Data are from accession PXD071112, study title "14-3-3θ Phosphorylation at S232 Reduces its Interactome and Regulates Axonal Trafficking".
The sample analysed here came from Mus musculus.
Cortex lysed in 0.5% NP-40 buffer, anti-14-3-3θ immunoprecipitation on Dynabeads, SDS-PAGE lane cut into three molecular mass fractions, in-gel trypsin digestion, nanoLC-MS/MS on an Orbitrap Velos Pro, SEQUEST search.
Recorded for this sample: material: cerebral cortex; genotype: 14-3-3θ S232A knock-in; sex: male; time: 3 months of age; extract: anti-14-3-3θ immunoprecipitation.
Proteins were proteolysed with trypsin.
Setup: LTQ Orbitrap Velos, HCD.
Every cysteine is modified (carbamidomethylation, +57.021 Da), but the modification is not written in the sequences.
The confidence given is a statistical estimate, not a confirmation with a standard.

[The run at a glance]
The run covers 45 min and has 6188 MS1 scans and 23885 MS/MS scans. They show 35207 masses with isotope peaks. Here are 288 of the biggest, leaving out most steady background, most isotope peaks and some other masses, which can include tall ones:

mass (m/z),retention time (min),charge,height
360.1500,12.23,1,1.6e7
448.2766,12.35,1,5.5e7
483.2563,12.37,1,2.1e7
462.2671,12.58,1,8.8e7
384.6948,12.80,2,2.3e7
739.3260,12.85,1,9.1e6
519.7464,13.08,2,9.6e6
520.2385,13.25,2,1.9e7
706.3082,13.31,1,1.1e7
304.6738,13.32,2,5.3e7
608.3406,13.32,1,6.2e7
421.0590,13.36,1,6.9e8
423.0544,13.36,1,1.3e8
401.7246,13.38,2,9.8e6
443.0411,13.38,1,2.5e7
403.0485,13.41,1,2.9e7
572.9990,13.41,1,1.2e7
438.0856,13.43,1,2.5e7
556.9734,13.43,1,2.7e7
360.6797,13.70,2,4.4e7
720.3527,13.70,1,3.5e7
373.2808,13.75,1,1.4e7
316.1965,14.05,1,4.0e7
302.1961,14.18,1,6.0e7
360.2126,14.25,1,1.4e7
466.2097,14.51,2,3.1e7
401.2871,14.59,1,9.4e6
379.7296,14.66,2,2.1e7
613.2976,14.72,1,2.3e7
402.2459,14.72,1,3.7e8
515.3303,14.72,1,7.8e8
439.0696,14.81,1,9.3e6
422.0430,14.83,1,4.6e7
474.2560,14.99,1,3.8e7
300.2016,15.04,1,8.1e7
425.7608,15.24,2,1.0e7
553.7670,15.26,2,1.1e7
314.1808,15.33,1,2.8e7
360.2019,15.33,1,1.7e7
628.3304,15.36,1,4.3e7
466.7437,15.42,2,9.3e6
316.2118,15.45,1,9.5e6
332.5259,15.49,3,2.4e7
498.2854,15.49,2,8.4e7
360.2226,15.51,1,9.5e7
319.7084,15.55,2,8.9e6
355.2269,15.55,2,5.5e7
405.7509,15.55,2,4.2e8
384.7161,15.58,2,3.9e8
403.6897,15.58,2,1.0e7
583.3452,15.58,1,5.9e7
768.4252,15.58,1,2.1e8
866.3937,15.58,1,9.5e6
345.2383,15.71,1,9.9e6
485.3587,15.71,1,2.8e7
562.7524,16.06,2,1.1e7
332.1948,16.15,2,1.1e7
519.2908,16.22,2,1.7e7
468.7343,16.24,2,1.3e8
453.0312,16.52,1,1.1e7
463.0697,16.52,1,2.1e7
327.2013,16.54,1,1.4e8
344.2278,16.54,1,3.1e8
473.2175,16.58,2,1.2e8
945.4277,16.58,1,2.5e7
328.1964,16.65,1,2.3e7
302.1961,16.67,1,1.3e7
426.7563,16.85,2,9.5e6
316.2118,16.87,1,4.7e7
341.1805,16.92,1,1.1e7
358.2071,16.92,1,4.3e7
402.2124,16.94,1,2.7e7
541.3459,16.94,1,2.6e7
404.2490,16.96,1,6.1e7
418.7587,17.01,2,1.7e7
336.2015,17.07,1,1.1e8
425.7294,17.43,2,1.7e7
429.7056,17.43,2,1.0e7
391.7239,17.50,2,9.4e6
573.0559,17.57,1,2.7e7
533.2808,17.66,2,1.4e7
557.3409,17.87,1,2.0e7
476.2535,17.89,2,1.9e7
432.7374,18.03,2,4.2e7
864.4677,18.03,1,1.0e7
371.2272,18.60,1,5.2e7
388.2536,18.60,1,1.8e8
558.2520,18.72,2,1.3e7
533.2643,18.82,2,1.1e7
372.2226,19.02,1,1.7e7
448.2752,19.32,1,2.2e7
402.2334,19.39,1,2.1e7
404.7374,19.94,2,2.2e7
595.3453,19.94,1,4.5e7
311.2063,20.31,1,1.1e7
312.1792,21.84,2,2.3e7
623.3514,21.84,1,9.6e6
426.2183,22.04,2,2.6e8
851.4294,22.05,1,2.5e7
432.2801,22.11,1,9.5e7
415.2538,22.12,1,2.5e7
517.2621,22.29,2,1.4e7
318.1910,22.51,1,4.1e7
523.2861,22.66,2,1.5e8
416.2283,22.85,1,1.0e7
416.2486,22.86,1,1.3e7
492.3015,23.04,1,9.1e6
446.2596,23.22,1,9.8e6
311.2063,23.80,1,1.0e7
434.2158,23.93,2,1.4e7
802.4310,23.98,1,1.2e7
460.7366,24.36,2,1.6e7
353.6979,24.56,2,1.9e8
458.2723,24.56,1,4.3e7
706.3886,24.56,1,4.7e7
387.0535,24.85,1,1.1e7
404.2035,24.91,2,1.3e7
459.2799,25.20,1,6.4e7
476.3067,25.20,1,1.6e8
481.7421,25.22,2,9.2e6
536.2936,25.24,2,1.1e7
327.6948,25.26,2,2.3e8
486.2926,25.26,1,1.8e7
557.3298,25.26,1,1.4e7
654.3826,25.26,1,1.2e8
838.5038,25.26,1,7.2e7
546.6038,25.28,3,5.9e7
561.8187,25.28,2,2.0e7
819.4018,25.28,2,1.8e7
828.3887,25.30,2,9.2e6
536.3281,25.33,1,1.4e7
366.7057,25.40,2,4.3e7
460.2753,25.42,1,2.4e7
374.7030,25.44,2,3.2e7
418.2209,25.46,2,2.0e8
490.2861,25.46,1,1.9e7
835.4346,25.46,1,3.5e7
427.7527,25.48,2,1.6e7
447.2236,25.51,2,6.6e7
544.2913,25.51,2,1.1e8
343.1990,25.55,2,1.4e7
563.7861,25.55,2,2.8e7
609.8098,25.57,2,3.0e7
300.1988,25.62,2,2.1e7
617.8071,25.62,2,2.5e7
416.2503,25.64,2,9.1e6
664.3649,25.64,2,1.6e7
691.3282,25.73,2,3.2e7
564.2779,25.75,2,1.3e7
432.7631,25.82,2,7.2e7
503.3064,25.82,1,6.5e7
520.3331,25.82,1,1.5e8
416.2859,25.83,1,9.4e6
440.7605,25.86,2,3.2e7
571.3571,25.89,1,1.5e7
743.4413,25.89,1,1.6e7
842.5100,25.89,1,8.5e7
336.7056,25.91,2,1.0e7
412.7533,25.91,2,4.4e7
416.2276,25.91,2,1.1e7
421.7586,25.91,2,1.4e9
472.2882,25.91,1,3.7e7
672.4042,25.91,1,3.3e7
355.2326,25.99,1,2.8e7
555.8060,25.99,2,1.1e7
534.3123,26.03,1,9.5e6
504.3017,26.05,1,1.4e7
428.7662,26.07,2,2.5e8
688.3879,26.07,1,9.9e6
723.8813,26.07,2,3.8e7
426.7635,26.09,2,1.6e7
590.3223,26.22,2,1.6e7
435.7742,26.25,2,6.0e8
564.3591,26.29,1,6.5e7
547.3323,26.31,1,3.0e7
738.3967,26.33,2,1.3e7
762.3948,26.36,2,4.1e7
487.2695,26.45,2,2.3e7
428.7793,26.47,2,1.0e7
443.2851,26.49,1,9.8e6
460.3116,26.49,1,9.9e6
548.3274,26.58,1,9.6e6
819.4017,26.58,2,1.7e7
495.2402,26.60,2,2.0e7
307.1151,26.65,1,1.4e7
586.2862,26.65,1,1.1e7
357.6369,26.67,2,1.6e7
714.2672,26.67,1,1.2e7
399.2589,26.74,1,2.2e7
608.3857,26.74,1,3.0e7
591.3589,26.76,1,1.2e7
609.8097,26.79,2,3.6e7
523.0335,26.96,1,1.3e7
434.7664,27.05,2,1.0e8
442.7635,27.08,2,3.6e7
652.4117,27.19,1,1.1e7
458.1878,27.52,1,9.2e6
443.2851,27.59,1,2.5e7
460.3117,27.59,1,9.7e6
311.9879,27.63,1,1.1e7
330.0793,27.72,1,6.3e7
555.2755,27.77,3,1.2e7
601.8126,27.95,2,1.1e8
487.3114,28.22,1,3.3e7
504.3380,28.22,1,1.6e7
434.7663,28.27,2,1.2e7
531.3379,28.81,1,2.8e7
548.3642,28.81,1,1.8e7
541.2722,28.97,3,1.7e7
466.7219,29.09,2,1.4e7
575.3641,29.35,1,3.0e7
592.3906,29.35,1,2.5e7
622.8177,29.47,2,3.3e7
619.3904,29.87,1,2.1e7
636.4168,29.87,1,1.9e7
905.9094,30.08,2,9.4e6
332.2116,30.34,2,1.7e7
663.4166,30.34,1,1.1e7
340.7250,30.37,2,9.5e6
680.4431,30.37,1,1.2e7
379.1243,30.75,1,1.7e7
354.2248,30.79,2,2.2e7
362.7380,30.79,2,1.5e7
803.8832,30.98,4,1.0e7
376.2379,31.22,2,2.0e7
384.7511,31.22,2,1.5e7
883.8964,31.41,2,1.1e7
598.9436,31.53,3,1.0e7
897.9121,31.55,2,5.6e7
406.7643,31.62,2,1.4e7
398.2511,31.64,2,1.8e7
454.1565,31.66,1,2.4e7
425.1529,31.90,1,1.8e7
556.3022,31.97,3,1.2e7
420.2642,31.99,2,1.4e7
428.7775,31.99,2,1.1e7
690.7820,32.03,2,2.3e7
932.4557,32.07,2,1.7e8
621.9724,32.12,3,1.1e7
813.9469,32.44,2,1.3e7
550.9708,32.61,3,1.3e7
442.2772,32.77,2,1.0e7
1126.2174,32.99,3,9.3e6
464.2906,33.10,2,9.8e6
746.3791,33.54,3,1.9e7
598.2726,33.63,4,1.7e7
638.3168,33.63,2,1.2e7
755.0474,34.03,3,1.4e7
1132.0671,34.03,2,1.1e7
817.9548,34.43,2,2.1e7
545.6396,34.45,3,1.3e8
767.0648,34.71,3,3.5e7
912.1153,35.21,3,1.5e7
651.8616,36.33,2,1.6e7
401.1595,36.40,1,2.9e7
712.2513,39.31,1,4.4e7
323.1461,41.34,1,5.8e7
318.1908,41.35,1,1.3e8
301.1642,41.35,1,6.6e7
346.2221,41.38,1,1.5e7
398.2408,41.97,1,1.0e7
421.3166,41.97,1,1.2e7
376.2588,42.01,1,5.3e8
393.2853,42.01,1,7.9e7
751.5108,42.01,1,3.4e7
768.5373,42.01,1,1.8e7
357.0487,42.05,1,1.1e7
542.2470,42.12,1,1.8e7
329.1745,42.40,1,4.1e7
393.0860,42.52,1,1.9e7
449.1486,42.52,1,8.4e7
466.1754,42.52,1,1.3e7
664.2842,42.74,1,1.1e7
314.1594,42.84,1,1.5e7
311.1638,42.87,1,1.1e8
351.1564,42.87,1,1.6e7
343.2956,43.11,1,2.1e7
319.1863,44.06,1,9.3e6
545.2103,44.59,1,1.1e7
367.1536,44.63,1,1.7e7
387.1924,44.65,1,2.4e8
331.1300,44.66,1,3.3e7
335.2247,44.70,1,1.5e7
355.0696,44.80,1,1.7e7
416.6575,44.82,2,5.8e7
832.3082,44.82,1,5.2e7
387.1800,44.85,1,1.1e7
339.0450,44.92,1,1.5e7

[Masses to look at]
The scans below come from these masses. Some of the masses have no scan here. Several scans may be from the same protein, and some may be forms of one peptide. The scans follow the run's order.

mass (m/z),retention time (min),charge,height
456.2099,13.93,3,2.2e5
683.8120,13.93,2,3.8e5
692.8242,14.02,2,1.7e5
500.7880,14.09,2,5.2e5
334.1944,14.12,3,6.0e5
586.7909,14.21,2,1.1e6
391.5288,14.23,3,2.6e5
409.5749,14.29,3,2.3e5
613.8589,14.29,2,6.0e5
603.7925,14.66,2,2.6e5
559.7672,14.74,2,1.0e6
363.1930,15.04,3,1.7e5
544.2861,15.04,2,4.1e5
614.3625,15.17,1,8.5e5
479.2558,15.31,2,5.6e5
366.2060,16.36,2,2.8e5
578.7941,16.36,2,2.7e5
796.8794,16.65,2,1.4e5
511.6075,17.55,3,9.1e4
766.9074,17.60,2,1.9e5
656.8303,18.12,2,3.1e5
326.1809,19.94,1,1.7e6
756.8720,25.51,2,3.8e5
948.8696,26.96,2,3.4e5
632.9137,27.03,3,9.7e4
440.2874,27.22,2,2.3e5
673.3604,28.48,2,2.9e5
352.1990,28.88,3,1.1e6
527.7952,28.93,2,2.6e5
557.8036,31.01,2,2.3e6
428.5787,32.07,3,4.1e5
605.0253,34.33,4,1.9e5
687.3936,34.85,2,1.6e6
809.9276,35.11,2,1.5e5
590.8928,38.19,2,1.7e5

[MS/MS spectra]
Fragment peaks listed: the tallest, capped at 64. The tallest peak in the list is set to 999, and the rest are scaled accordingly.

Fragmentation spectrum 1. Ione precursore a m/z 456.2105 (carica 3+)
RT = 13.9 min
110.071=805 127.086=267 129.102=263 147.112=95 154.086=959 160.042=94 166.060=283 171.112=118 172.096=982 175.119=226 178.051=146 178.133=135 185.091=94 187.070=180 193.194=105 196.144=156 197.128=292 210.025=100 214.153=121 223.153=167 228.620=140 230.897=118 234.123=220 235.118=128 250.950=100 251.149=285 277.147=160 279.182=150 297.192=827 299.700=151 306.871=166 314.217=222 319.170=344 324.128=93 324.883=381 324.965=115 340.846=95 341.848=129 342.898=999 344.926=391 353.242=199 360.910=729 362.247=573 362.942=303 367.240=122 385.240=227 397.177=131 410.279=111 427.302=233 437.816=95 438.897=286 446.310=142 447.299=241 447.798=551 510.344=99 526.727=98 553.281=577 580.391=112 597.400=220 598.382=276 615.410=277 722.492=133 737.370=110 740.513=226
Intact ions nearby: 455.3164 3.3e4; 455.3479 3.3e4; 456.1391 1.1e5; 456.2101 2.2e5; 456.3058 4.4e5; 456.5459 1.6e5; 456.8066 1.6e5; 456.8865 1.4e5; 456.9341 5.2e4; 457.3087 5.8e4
Identified fragments: 110.07 imm H; 553.28 y5+; 319.17 y3+; 251.15 b2+; 175.12 y1+; 223.15 a2+; 277.15 y5++; 228.62 y4++; 737.37 y7-CH4SO+
Best match: LHGEETM[+15.9949]PHSGR (probable, 90%)
Source protein: Voltage-gated inwardly rectifying potassium channel KCNH7 (Kcnh7, Q9ER47)

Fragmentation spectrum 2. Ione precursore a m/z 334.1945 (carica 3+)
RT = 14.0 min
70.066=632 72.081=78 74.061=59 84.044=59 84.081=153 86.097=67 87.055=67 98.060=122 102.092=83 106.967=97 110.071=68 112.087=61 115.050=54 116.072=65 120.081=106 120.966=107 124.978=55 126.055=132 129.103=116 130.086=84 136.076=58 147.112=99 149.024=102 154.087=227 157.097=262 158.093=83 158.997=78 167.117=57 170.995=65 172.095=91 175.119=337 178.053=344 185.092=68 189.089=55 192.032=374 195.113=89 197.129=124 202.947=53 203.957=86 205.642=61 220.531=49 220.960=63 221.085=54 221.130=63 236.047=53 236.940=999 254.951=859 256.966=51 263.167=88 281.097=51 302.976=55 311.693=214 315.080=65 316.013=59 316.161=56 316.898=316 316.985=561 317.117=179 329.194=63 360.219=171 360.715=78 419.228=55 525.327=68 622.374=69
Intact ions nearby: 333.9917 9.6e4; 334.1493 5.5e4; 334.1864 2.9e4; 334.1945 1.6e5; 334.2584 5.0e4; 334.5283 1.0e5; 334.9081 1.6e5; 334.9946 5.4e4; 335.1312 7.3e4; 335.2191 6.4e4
Identified fragments: 70.07 imm P; 175.12 y1+; 157.10 a2+; 311.69 y5++; 360.22 y6++; 263.17 y4++; 158.09 y1-NH3+; 622.37 y5+; 185.09 b2+; 525.33 y4+; 112.09 imm R-NH3
Best match: SPPPPPPRR (secure, 98%)
Source protein: SRC kinase signaling inhibitor 1 (Srcin1, Q9QWI6)

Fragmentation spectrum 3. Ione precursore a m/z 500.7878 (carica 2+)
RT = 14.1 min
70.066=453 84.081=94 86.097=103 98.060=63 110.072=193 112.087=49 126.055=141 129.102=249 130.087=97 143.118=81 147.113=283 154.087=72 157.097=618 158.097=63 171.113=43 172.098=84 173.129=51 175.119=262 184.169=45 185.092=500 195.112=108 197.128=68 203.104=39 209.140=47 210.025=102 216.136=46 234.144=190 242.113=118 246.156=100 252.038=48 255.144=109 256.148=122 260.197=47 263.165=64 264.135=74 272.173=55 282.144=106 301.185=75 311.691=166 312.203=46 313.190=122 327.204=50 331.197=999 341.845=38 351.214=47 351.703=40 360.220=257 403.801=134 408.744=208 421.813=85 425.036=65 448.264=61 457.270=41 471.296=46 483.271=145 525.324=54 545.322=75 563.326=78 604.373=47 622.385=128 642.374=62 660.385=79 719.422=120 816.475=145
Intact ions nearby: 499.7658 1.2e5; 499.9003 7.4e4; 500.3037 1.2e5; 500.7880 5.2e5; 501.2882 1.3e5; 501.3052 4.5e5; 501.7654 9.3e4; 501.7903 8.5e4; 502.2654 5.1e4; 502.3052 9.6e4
Same neutral mass as scan 2, at another charge and at about the same time. The peaks in common include scan 2's b2+, y1+, y4+, y4++, y5+, y5++ and y6++.
Identified fragments: 157.10 a2+; 185.09 b2+; 70.07 imm P; 175.12 y1+; 360.22 y6++; 408.74 y7++; 311.69 y5++; 816.48 y7+; 622.39 y5+; 719.42 y6+; 282.14 b3+; 545.32 int(PPPPR); 264.14 b3-H2O+; 263.17 y4++; 642.37 int(PPPPPR); 448.26 int(PPPR); 525.32 y4+; 112.09 imm R-NH3; 351.21 int(PPR); 457.27 y8++; 351.70 y6-NH3++
Best match: SPPPPPPRR (secure, 98%)
Source protein: SRC kinase signaling inhibitor 1 (Srcin1, Q9QWI6)

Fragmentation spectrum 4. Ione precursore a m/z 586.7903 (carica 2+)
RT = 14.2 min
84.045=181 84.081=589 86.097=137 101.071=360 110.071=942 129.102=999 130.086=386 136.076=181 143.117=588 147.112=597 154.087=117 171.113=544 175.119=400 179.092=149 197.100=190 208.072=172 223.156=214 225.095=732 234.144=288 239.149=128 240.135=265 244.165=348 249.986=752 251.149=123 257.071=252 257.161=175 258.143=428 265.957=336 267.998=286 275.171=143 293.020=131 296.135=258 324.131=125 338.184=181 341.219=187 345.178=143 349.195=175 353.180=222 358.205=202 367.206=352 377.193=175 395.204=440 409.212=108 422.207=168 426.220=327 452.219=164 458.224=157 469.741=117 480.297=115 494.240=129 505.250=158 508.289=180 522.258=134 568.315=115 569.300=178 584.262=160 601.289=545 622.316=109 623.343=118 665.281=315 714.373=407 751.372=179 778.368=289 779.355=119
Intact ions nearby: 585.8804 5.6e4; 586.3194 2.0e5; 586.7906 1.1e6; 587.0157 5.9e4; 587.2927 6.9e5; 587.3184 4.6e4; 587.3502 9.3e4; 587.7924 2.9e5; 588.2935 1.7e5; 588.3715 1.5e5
Identified fragments: 129.10 y1-H2O+; 110.07 imm H; 147.11 y1+; 84.08 imm K-NH3; 143.12 a2+; 601.29 y5-CH4SO+; 171.11 b2+; 395.20 b4+; 258.14 b3+; 714.37 y6-CH4SO+; 130.09 y1-NH3+; 101.07 imm Q; 367.21 a4+; 426.22 y7-CH4SO++; 665.28 y5+; 778.37 y6+; 240.14 b3-H2O+; 296.14 int(ASH); 358.21 y3-CH4SO+; 84.05 imm E-H2O; 338.18 int(SHI); 508.29 b5+; 751.37 b7+; 377.19 b4-H2O+; 257.16 y2-H2O+; 422.21 y3+; 458.22 y7++; 275.17 y2+; 86.10 imm L/I
Best match: VASHINEM[+15.9949]QK (secure, 99%)
Source protein: Rho guanine nucleotide exchange factor TIAM1 (Tiam1, Q60610) (or a close relative)

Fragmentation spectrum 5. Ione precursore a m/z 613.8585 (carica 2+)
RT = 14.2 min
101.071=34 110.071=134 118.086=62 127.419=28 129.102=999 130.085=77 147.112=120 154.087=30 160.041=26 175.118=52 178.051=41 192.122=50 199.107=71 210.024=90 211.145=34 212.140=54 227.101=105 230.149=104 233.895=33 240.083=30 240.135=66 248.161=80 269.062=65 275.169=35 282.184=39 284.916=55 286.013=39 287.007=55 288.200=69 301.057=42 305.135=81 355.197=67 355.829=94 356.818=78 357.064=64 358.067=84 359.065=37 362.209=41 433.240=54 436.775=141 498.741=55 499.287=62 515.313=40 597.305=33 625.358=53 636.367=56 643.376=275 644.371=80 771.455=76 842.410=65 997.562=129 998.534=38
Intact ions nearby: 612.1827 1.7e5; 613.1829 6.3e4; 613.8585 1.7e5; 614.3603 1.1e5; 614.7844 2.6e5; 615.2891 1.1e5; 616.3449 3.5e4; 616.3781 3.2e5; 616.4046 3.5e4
Identified fragments: 129.10 y1-H2O+; 643.38 y6+; 997.56 y9+; 147.11 y1+; 230.15 b2+; 130.09 y1-NH3+; 355.20 int(KPE); 499.29 y9++; 636.37 int(PEKPLA); 433.24 y4+; 212.14 b2-H2O+; 625.36 y6-H2O+; 275.17 y2+; 101.07 imm Q
Best match: TKPEKPLASQK (secure, 99%)
Source protein: Jouberin (Ahi1, Q8K3E5)

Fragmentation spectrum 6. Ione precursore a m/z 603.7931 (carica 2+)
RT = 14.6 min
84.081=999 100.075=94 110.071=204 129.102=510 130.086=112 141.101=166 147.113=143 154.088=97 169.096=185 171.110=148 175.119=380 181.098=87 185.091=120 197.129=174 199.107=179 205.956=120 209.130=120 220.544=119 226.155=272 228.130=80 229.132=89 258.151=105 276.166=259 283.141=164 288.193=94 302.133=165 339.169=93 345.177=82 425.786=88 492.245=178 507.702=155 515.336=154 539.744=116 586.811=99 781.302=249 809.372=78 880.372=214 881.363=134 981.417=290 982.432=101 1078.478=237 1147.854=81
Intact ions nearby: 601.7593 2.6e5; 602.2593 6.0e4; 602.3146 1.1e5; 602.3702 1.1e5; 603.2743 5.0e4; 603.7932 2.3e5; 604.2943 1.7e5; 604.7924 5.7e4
Identified fragments: 84.08 imm K-NH3; 175.12 y1+; 981.42 y8+; 226.16 b2+; 276.17 y2+; 781.30 y6+; 1078.48 y9+; 880.37 y7+; 492.25 y4+; 209.13 b2-NH3+; 539.74 y9++
Best match: KPTVCESETR (secure, 99%)
Source protein: Striated muscle-specific serine/threonine-protein kinase (Speg, Q62407)

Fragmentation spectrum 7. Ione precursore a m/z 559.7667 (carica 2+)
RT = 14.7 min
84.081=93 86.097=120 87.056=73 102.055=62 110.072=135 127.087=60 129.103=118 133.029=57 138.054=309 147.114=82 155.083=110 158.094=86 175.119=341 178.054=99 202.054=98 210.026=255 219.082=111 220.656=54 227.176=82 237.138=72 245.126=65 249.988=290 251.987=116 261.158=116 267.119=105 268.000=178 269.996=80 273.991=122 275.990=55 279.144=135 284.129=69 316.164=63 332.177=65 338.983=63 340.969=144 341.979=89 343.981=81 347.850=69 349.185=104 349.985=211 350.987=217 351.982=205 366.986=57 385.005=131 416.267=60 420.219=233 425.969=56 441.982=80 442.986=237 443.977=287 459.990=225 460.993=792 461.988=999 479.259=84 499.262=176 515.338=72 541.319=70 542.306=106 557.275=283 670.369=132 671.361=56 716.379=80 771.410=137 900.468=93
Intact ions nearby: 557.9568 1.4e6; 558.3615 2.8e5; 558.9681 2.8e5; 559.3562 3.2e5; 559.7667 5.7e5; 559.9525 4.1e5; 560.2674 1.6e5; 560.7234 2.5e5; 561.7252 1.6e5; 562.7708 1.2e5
Identified fragments: 175.12 y1+; 557.28 y5+; 420.22 y4+; 771.41 y7+; 279.14 y5++; 110.07 imm H; 670.37 y6+; 86.10 imm L/I; 219.08 b2+; 155.08 b2-CH4SO+; 349.19 y3+; 900.47 y8+; 158.09 y1-NH3+; 245.13 y2-NH3+; 102.06 imm E
Best match: AM[+15.9949]ETLHASSR (secure, 99%)
Source protein: Gamma-aminobutyric acid type B receptor subunit 2 (Gabbr2, Q80T41)

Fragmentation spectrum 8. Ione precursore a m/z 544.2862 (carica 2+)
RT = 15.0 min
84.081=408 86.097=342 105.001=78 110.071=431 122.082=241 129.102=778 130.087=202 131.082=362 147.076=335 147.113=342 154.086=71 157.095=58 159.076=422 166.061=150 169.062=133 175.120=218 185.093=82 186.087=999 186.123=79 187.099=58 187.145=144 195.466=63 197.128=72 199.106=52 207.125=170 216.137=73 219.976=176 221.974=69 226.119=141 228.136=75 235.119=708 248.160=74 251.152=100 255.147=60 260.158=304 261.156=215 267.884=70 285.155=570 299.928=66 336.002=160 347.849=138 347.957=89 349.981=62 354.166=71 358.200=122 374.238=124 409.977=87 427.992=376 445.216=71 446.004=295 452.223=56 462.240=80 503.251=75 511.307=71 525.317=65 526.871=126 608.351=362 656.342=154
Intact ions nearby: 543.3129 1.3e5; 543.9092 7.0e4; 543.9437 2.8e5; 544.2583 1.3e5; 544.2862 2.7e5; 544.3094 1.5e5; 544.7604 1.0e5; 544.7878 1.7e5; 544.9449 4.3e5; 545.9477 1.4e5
Identified fragments: 129.10 y1-H2O+; 110.07 imm H; 159.08 b2+; 84.08 imm K-NH3; 131.08 a2+; 608.35 y5+; 147.11 y1+; 86.10 imm L/I; 261.16 y2+; 130.09 y1-NH3+; 374.24 y3+
Best match: SASPHPHLNK (secure, 99%)
Source protein: Synapsin-3 (Syn3, Q8JZP2)

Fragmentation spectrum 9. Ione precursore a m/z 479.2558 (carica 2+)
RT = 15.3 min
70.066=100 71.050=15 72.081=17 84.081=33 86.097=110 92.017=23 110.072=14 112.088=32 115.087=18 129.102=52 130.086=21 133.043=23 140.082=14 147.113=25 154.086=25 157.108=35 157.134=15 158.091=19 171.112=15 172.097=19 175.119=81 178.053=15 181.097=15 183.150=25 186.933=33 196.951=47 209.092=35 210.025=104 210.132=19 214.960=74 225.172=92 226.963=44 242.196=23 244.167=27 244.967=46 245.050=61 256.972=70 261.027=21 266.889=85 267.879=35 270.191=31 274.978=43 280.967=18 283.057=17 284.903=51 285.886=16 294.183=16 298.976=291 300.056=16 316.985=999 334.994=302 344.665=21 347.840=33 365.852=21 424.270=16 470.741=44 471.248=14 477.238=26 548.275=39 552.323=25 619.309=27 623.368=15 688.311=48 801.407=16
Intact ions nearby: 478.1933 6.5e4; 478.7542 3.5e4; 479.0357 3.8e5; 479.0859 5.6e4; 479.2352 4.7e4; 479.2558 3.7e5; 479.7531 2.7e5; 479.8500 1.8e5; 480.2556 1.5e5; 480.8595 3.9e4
Identified fragments: 86.10 imm L/I; 70.07 imm P; 175.12 y1+; 688.31 y6+; 470.74 precursor-NH3++; 157.11 y1-H2O+; 112.09 imm R-NH3; 270.19 b2+; 552.32 b5+; 242.20 a2+; 133.04 imm C(cam); 344.67 y6++; 158.09 y1-NH3+; 424.27 b4+; 801.41 y7+; 623.37 b6+
Best match: RLPGQACR (probable, 90%)
Source protein: Jouberin (Ahi1, Q8K3E5)

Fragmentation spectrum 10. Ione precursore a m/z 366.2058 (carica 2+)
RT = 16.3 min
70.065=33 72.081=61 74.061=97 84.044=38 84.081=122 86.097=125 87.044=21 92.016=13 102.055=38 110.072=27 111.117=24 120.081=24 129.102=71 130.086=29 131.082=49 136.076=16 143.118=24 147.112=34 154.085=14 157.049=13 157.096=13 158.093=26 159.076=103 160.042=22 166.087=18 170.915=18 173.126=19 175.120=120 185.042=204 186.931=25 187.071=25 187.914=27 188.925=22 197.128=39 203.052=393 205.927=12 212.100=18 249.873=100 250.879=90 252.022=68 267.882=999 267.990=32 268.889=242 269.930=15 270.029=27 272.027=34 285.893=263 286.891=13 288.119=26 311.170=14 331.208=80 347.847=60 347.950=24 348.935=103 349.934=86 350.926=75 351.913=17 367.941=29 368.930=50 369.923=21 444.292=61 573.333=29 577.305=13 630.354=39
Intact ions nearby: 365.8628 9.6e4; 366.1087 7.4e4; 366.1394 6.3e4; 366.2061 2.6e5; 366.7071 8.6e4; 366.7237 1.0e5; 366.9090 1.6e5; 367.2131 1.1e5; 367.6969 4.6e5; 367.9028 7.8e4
Identified fragments: 86.10 imm L/I; 175.12 y1+; 159.08 b2+; 74.06 a1+; 331.21 y3+; 444.29 y4+; 72.08 imm V; 131.08 a2+; 630.35 y6+; 84.04 imm E-H2O; 102.06 imm E; 573.33 y5+; 158.09 y1-NH3+; 288.12 b3+
Best match: TGEIGVR (secure, 98%)
Source protein: Rho guanine nucleotide exchange factor TIAM1 (Tiam1, Q60610)

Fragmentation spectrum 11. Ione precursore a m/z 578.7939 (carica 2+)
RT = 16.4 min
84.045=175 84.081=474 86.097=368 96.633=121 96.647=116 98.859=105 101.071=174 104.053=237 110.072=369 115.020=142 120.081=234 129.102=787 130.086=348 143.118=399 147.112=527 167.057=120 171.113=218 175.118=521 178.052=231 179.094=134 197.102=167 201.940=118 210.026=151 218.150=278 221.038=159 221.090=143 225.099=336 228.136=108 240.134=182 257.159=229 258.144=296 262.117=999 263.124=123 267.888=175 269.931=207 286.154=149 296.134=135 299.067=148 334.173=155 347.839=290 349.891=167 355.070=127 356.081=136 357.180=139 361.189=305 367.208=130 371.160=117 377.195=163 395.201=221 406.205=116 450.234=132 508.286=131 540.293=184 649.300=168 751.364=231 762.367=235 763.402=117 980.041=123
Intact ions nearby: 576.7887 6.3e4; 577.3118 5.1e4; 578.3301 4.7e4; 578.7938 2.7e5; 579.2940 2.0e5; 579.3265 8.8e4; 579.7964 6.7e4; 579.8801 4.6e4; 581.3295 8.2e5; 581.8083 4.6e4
Relative to scan 4, the neutral mass is about 15.99 Da lighter. Shared peaks include that scan's b2+, b3+, b4+, b5+, b7+ and y1+. Shifted by that mass: that scan's y3+ to 406.21, y5+ to 649.30, y6+ to 762.37.
Identified fragments: 129.10 y1-H2O+; 147.11 y1+; 84.08 imm K-NH3; 143.12 a2+; 110.07 imm H; 86.10 imm L/I; 130.09 y1-NH3+; 258.14 b3+; 104.05 imm M; 762.37 y6+; 751.36 b7+; 257.16 y2-H2O+; 395.20 b4+; 171.11 b2+; 240.13 b3-H2O+; 84.05 imm E-H2O; 101.07 imm Q; 649.30 y5+; 377.20 b4-H2O+; 296.13 int(ASH); 508.29 b5+; 367.21 a4+; 406.21 y3+
Best match: VASHINEMQK (secure, 99%)
Source protein: Rho guanine nucleotide exchange factor TIAM1 (Tiam1, Q60610) (or a close relative)

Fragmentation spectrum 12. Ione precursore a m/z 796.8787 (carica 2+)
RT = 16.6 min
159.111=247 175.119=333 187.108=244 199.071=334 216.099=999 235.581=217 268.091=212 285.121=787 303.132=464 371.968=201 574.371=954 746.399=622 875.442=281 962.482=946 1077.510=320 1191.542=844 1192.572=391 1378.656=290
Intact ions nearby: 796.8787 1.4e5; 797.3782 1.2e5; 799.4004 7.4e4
Identified fragments: 216.10 b2+; 574.37 y5+; 962.48 y9+; 1191.54 y11+; 285.12 b3-H2O+; 303.13 b3+; 199.07 b2-NH3+; 175.12 y1+; 1077.51 y10+; 875.44 y8+; 159.11 int(SV-CO); 187.11 int(SV)
Best match: SQSVNDSEGDTGKLR (secure, 99%)
Source protein: Voltage-gated inwardly rectifying potassium channel KCNH7 (Kcnh7, Q9ER47)

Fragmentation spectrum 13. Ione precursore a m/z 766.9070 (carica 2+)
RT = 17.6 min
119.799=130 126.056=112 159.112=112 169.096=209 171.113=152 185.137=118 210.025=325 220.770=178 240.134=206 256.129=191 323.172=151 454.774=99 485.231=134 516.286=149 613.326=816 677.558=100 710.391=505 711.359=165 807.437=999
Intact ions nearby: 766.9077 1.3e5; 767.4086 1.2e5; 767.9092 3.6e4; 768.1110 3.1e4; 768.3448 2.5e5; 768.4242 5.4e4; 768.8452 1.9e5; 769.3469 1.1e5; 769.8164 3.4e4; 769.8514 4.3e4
Identified fragments: 807.44 y9+; 613.33 y7+; 710.39 y8+; 169.10 int(PA); 240.13 b3-H2O+; 256.13 int(SPA); 171.11 b2+; 323.17 int(QPP); 516.29 y6+
Best match: AVSPAATQPPPPSGAGK (probable, 90%)
Source protein: Striated muscle-specific serine/threonine-protein kinase (Speg, Q62407)

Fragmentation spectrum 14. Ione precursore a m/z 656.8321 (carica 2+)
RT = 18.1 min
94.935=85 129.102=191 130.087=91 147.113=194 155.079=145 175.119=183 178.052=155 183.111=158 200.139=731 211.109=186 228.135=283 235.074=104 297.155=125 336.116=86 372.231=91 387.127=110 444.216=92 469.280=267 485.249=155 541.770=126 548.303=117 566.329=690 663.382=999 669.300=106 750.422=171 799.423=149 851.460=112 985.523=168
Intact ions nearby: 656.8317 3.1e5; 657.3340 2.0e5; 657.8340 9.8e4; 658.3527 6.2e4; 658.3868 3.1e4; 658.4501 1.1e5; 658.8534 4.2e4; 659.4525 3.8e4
Identified fragments: 663.38 y7+; 200.14 a2+; 566.33 y6+; 228.14 b2+; 469.28 y5+; 147.11 y1+; 129.10 y1-H2O+; 211.11 b2-NH3+; 750.42 y8+; 297.16 b3-H2O+; 851.46 y9+; 235.07 int(SM[+15.9949]); 372.23 y4+; 130.09 y1-NH3+
Best match: NLSM[+15.9949]TSPPPGPAK (secure, 99%)
Source protein: Jouberin (Ahi1, Q8K3E5)

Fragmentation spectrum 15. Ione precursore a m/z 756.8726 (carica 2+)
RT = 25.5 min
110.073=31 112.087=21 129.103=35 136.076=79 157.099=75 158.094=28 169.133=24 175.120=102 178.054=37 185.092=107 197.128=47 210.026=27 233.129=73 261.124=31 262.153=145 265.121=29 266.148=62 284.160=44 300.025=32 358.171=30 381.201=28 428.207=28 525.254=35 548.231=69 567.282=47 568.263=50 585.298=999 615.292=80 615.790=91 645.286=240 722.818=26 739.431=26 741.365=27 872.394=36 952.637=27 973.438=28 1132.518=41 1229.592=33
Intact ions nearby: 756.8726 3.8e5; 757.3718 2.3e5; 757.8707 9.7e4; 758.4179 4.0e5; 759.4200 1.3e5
Identified fragments: 585.30 y5+; 645.29 int(PPYTAD); 262.15 y2+; 185.09 b2+; 175.12 y1+; 615.79 y11++ isotope; 615.29 y11++; 136.08 imm Y; 157.10 a2+; 233.13 int(PY-CO); 548.23 int(PYTAD); 266.15 b3-H2O+; 568.26 y5-NH3+; 197.13 int(PV); 567.28 y5-H2O+; 284.16 b3+; 1132.52 y10+; 872.39 y8+; 1229.59 y11+; 261.12 int(PY); 158.09 y1-NH3+; 169.13 int(PV-CO); 112.09 imm R-NH3
Best match: SPVPPYTADPPESR (secure, 99%)
Source protein: Striated muscle-specific serine/threonine-protein kinase (Speg, Q62407)

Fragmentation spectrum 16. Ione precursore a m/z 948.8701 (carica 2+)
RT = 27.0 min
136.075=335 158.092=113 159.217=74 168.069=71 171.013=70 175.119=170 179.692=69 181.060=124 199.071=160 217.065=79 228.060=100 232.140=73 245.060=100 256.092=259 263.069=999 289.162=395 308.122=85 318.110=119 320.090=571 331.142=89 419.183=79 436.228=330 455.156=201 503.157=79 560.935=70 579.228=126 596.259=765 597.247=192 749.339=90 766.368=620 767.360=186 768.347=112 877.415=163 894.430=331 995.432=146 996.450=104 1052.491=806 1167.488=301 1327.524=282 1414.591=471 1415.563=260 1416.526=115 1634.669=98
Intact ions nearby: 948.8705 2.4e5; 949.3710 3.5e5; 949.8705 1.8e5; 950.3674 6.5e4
Identified fragments: 263.07 b2+; 1052.49 y10+; 596.26 y5+; 766.37 y7+; 320.09 b3+; 1414.59 y13+; 289.16 y3+; 136.08 imm Y; 894.43 y8+; 436.23 y4+; 256.09 b3-CH4SO+; 175.12 y1+; 199.07 b2-CH4SO+; 579.23 y5-NH3+; 158.09 y1-NH3+; 245.06 b2-H2O+; 1634.67 y15+; 749.34 y7-NH3+; 331.14 int(GIC); 308.12 int(GYS); 232.14 y2+
Best match: M[+15.9949]DGYSCDGTQGICFGGR (secure, 99%)
Source protein: Disintegrin and metalloproteinase domain-containing protein 22 (Adam22, Q9R1V6)

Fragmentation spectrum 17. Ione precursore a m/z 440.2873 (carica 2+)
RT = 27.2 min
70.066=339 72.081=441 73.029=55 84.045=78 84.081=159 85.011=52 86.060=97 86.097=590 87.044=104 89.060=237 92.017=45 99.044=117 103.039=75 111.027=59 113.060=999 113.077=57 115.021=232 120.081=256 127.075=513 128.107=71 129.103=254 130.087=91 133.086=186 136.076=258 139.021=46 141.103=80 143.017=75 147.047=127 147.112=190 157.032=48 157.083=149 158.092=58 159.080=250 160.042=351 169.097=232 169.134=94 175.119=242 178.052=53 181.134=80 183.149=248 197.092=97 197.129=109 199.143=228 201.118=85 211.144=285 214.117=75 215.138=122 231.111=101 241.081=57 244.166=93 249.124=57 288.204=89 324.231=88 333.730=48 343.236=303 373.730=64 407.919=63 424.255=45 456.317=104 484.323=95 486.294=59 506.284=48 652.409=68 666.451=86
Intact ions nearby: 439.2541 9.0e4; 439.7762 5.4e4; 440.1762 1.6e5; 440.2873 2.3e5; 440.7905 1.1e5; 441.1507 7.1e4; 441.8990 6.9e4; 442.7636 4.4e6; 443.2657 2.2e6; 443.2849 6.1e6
Identified fragments: 86.10 imm L/I; 72.08 imm V; 70.07 imm P; 343.24 y3+; 129.10 y1-H2O+; 147.11 y1+; 84.08 imm K-NH3; 456.32 y4+; 197.09 b2-NH3+; 130.09 y1-NH3+; 666.45 y6+; 214.12 b2+; 333.73 y6++; 424.26 b4+
Best match: VNPILPVK (probable, 85%)
Source protein: Voltage-gated inwardly rectifying potassium channel KCNH7 (Kcnh7, Q9ER47)

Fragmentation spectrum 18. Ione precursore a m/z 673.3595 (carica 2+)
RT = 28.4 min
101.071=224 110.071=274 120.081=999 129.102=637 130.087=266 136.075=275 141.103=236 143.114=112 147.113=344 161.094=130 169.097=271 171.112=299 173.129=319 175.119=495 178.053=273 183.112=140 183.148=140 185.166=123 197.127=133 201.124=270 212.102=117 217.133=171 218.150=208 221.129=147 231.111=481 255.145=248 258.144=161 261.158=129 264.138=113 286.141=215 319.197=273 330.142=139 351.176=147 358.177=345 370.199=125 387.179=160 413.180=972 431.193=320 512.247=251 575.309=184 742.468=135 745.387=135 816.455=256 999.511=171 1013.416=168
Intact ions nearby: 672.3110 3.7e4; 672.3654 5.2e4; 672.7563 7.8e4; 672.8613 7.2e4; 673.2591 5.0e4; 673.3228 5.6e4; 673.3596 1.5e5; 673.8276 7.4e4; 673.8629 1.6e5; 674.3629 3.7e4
Identified fragments: 120.08 imm F; 413.18 b4-H2O+; 129.10 y1-H2O+; 147.11 y1+; 431.19 b4+; 319.20 y3+; 201.12 y2-NH3+; 130.09 y1-NH3+; 816.46 y8+; 512.25 b5-H2O+; 101.07 imm Q; 218.15 y2+; 575.31 y5+; 330.14 b3+
Best match: [-17.0265]-QAFTVAAVQQTAK (secure, 99%)
Source protein: TBC1 domain family member 1 (Tbc1d1, Q60949)

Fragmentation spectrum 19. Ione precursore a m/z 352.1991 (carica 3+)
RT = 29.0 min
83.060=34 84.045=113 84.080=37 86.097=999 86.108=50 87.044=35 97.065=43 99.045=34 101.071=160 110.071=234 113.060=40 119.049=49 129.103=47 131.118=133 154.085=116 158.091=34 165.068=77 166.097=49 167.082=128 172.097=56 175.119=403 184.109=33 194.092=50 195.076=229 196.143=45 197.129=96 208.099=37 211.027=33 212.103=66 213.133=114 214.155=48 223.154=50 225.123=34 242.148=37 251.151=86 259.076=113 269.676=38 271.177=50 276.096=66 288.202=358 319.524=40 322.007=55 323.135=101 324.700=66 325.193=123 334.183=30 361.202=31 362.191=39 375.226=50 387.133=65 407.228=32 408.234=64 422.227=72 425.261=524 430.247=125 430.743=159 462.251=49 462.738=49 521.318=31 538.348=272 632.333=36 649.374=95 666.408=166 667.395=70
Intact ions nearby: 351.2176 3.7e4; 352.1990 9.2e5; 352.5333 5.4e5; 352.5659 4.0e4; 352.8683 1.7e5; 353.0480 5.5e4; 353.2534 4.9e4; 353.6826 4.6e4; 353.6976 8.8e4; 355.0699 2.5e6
Identified fragments: 86.10 imm L/I; 425.26 y3+; 175.12 y1+; 288.20 y2+; 538.35 y4+; 110.07 imm H; 666.41 y5+; 101.07 imm Q; 325.19 y5-NH3++; 213.13 y3++; 84.05 imm Q-NH3; 649.37 y5-NH3+; 251.15 int(LH); 408.23 y3-NH3+; 223.15 int(LH-CO); 375.23 y6-CH4SO++; 271.18 y2-NH3+; 462.74 y7-NH3++; 214.16 a2+; 269.68 y4++; 242.15 b2+; 225.12 b2-NH3+; 158.09 y1-NH3+; 407.23 y6++; 521.32 y4-NH3+
Best match: LQM[+15.9949]QLHLR (secure, 99%)
Source protein: SRC kinase signaling inhibitor 1 (Srcin1, Q9QWI6)

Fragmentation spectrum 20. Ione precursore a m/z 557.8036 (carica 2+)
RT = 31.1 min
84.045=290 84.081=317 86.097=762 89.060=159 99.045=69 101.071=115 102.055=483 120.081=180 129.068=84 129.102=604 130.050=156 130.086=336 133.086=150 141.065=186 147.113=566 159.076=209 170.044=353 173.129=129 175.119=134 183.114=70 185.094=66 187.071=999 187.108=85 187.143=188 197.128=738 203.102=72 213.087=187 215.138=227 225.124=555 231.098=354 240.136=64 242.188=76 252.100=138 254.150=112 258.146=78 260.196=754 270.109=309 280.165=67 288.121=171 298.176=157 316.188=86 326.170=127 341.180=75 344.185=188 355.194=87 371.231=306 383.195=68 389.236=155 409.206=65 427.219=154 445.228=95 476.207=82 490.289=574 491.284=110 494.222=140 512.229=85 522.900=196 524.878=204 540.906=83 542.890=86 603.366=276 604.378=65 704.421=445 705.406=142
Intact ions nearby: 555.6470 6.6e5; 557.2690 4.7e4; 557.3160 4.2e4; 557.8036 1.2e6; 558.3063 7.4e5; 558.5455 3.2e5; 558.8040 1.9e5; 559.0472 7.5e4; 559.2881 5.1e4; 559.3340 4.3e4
Identified fragments: 187.07 int(GE); 86.10 imm L/I; 260.20 y2+; 197.13 a2+; 129.10 y1-H2O+; 490.29 y4+; 147.11 y1+; 225.12 b2+; 102.06 imm E; 704.42 y6+; 231.10 int(ET); 130.09 y1-NH3+; 84.08 imm K-NH3; 270.11 int(GET-H2O); 371.23 y3-H2O+; 84.05 a1+; 603.37 y5+; 215.14 int(TL); 159.08 int(GE-CO); 187.14 int(TL-CO); 213.09 int(ET-H2O); 288.12 int(GET); 298.18 int(TLT-H2O); 389.24 y3+; 494.22 b5-H2O+; 101.07 imm Q; 254.15 a3+; 445.23 int(ETLT); 316.19 int(TLT); 512.23 b5+; 203.10 int(ET-CO)
Best match: [-17.0265]-QLGETLTELK (secure, 99%)
Source protein: SRC kinase signaling inhibitor 1 (Srcin1, Q9QWI6)

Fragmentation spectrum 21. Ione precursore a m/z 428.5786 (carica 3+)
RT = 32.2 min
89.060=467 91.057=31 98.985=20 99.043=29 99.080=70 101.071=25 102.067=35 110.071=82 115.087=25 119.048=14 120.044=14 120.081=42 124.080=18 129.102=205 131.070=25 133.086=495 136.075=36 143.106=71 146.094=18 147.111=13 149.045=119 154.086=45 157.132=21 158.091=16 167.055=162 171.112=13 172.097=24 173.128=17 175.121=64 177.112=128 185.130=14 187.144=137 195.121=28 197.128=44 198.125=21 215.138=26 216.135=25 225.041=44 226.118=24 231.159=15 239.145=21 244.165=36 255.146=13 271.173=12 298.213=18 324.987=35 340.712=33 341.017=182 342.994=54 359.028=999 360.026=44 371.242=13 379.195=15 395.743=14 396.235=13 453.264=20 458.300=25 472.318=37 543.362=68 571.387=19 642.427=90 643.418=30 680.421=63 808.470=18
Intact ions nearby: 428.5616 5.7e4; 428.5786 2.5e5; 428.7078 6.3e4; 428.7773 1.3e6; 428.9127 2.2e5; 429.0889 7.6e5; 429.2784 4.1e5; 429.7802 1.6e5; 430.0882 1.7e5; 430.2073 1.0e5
Identified fragments: 110.07 imm H; 543.36 y5+; 175.12 y1+; 680.42 y6+; 472.32 y4+; 136.08 imm Y; 340.71 y6++; 101.07 imm Q; 216.14 b2+; 198.13 b2-H2O+; 453.26 y8++; 808.47 y7+; 158.09 y1-NH3+; 379.20 b3+; 396.24 y7-NH3++; 271.17 y2-NH3+
Best match: SKYPQHALALR (probable, 90%)
Source protein: SRC kinase signaling inhibitor 1 (Srcin1, Q9QWI6)

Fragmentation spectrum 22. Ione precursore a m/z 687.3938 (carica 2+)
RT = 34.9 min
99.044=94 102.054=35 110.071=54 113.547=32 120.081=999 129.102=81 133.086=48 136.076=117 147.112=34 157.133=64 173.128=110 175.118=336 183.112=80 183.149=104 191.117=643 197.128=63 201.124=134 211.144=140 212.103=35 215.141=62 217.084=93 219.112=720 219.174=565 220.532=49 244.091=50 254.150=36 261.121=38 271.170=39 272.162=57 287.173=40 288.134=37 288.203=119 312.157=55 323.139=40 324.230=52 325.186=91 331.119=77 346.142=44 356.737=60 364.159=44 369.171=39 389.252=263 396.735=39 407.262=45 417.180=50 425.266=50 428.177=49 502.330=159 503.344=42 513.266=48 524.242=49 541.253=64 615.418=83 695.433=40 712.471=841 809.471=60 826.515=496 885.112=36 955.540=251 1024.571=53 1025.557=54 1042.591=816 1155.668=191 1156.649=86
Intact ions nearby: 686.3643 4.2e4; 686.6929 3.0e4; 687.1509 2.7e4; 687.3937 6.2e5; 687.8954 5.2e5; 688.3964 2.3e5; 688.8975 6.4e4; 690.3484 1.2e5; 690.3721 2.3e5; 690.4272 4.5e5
Identified fragments: 120.08 imm F; 712.47 y6+; 1042.59 y9+; 219.11 b2+; 191.12 a2+; 826.52 y7+; 175.12 y1+; 389.25 y3+; 955.54 y8+; 1155.67 y10+; 502.33 y4+; 211.14 int(PL); 201.12 int(IS); 288.20 y2+; 173.13 int(IS-CO); 183.15 int(PL-CO); 217.08 int(SE); 325.19 int(NPL); 615.42 y5+; 183.11 int(IS-H2O); 197.13 int(IT-H2O); 215.14 int(IT); 356.74 y6++; 272.16 int(AIS); 1025.56 y9-NH3+; 1024.57 y9-H2O+; 324.23 int(PLI); 244.09 int(EN); 428.18 int(SENP); 695.43 y6-NH3+; 254.15 int(AIS-H2O); 102.05 imm E; 212.10 int(NP)
Best match: FAISENPLITLR (secure, 99%)
Source protein: Disintegrin and metalloproteinase domain-containing protein 22 (Adam22, Q9R1V6)

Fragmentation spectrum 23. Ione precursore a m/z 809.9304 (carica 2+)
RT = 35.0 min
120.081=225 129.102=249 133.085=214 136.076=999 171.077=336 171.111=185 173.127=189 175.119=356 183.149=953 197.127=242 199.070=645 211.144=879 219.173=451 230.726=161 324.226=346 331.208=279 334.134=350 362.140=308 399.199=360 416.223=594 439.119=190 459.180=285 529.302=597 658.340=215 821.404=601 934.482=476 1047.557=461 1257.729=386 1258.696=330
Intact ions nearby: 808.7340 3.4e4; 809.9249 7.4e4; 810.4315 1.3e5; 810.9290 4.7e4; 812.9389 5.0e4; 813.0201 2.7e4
Identified fragments: 136.08 imm Y; 183.15 int(PI-CO); 211.14 int(PI); 199.07 b2+; 821.40 y7+; 529.30 y5+; 416.22 y4+; 934.48 y8+; 1047.56 y9+; 1257.73 y11+; 399.20 y4-NH3+; 175.12 y1+; 334.13 a3+; 324.23 int(PII); 171.08 a2+; 362.14 b3+; 459.18 b4+; 658.34 y6+
Best match: [+26.0157]-DGYPIILYEIPSGR (probable, 85%)
Source protein: Jouberin (Ahi1, Q8K3E5)

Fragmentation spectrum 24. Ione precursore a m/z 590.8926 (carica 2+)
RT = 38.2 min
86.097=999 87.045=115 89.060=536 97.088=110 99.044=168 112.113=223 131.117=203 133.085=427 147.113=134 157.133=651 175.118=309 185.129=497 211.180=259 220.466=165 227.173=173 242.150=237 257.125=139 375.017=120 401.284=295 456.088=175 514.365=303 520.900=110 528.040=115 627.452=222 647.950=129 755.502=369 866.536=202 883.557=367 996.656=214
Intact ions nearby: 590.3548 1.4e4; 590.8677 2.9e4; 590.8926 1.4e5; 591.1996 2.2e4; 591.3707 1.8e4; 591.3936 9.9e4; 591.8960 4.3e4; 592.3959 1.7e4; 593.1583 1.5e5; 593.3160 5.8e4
Identified fragments: 86.10 imm L/I; 157.13 a2+; 185.13 b2+; 755.50 y6+; 883.56 y7+; 175.12 y1+; 514.37 y4+; 401.28 y3+; 242.15 int(LQ); 627.45 y5+; 996.66 y8+; 866.54 y7-NH3+; 227.17 int(IL); 257.13 int(QQ)
Best match: AILQQILLLR (secure, 99%)
Source protein: TBC1 domain family member 1 (Tbc1d1, Q60949)

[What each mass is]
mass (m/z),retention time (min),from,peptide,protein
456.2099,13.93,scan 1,LHGEETM[+15.9949]PHSGR,Kcnh7
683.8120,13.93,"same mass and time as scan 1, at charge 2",LHGEETM[+15.9949]PHSGR,Kcnh7
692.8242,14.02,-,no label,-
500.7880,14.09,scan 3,SPPPPPPRR,Srcin1
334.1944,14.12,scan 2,SPPPPPPRR,Srcin1
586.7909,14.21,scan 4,VASHINEM[+15.9949]QK,Tiam1 (or a close relative)
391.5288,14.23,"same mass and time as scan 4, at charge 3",VASHINEM[+15.9949]QK,Tiam1 (or a close relative)
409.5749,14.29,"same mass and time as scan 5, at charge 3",TKPEKPLASQK,Ahi1
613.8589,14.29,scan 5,TKPEKPLASQK,Ahi1
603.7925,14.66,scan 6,KPTVCESETR,Speg
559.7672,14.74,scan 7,AM[+15.9949]ETLHASSR,Gabbr2
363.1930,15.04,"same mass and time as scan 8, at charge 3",SASPHPHLNK,Syn3
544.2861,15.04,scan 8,SASPHPHLNK,Syn3
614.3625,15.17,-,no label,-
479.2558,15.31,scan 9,RLPGQACR,Ahi1
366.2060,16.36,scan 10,TGEIGVR,Tiam1
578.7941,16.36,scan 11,VASHINEMQK,Tiam1 (or a close relative)
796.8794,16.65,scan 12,SQSVNDSEGDTGKLR,Kcnh7
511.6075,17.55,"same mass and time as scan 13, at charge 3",AVSPAATQPPPPSGAGK,Speg
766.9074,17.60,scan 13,AVSPAATQPPPPSGAGK,Speg
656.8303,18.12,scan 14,NLSM[+15.9949]TSPPPGPAK,Ahi1
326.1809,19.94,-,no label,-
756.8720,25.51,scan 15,SPVPPYTADPPESR,Speg
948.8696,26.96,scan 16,M[+15.9949]DGYSCDGTQGICFGGR,Adam22
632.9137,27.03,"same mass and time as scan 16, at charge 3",M[+15.9949]DGYSCDGTQGICFGGR,Adam22
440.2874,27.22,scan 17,VNPILPVK,Kcnh7
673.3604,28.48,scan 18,[-17.0265]-QAFTVAAVQQTAK,Tbc1d1
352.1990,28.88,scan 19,LQM[+15.9949]QLHLR,Srcin1
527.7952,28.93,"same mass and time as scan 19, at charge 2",LQM[+15.9949]QLHLR,Srcin1
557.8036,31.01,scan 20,[-17.0265]-QLGETLTELK,Srcin1
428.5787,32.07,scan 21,SKYPQHALALR,Srcin1
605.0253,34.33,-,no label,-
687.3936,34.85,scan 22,FAISENPLITLR,Adam22
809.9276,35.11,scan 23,[+26.0157]-DGYPIILYEIPSGR,Ahi1
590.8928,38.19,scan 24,AILQQILLLR,Tbc1d1

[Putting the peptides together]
- Scans 1, 12 and 17: 3 peptides of Voltage-gated inwardly rectifying potassium channel KCNH7 (Kcnh7, Q9ER47). These scans cover residues 144-151, 872-886 and 964-975 of its 1195 residues.
- Scans 2, 3, 19, 20 and 21: 4 peptides of SRC kinase signaling inhibitor 1 (Srcin1, Q9QWI6). These scans cover residues 123-133, 715-722, 835-844 and 1070-1078 of its 1250 residues.
- Scans 4, 10 and 11: 2 peptides of Rho guanine nucleotide exchange factor TIAM1 (Tiam1, Q60610). These scans cover residues 670-676 and 1227-1236 of its 1591 residues. 1 of the peptides could also come from a close relative.
- Scans 5, 9, 14 and 23: 4 peptides of Jouberin (Ahi1, Q8K3E5). These scans cover residues 439-446, 482-495, 851-863 and 983-993 of its 1047 residues.
- Scans 6, 13 and 15: 3 peptides of Striated muscle-specific serine/threonine-protein kinase (Speg, Q62407). These scans cover residues 552-568, 614-627 and 1693-1702 of its 3262 residues.
- Scans 16 and 22: 2 peptides of Disintegrin and metalloproteinase domain-containing protein 22 (Adam22, Q9R1V6). These scans cover residues 297-308 and 528-544 of its 904 residues.
- Scans 18 and 24: 2 peptides of TBC1 domain family member 1 (Tbc1d1, Q60949). These scans cover residues 363-375 and 814-823 of its 1255 residues.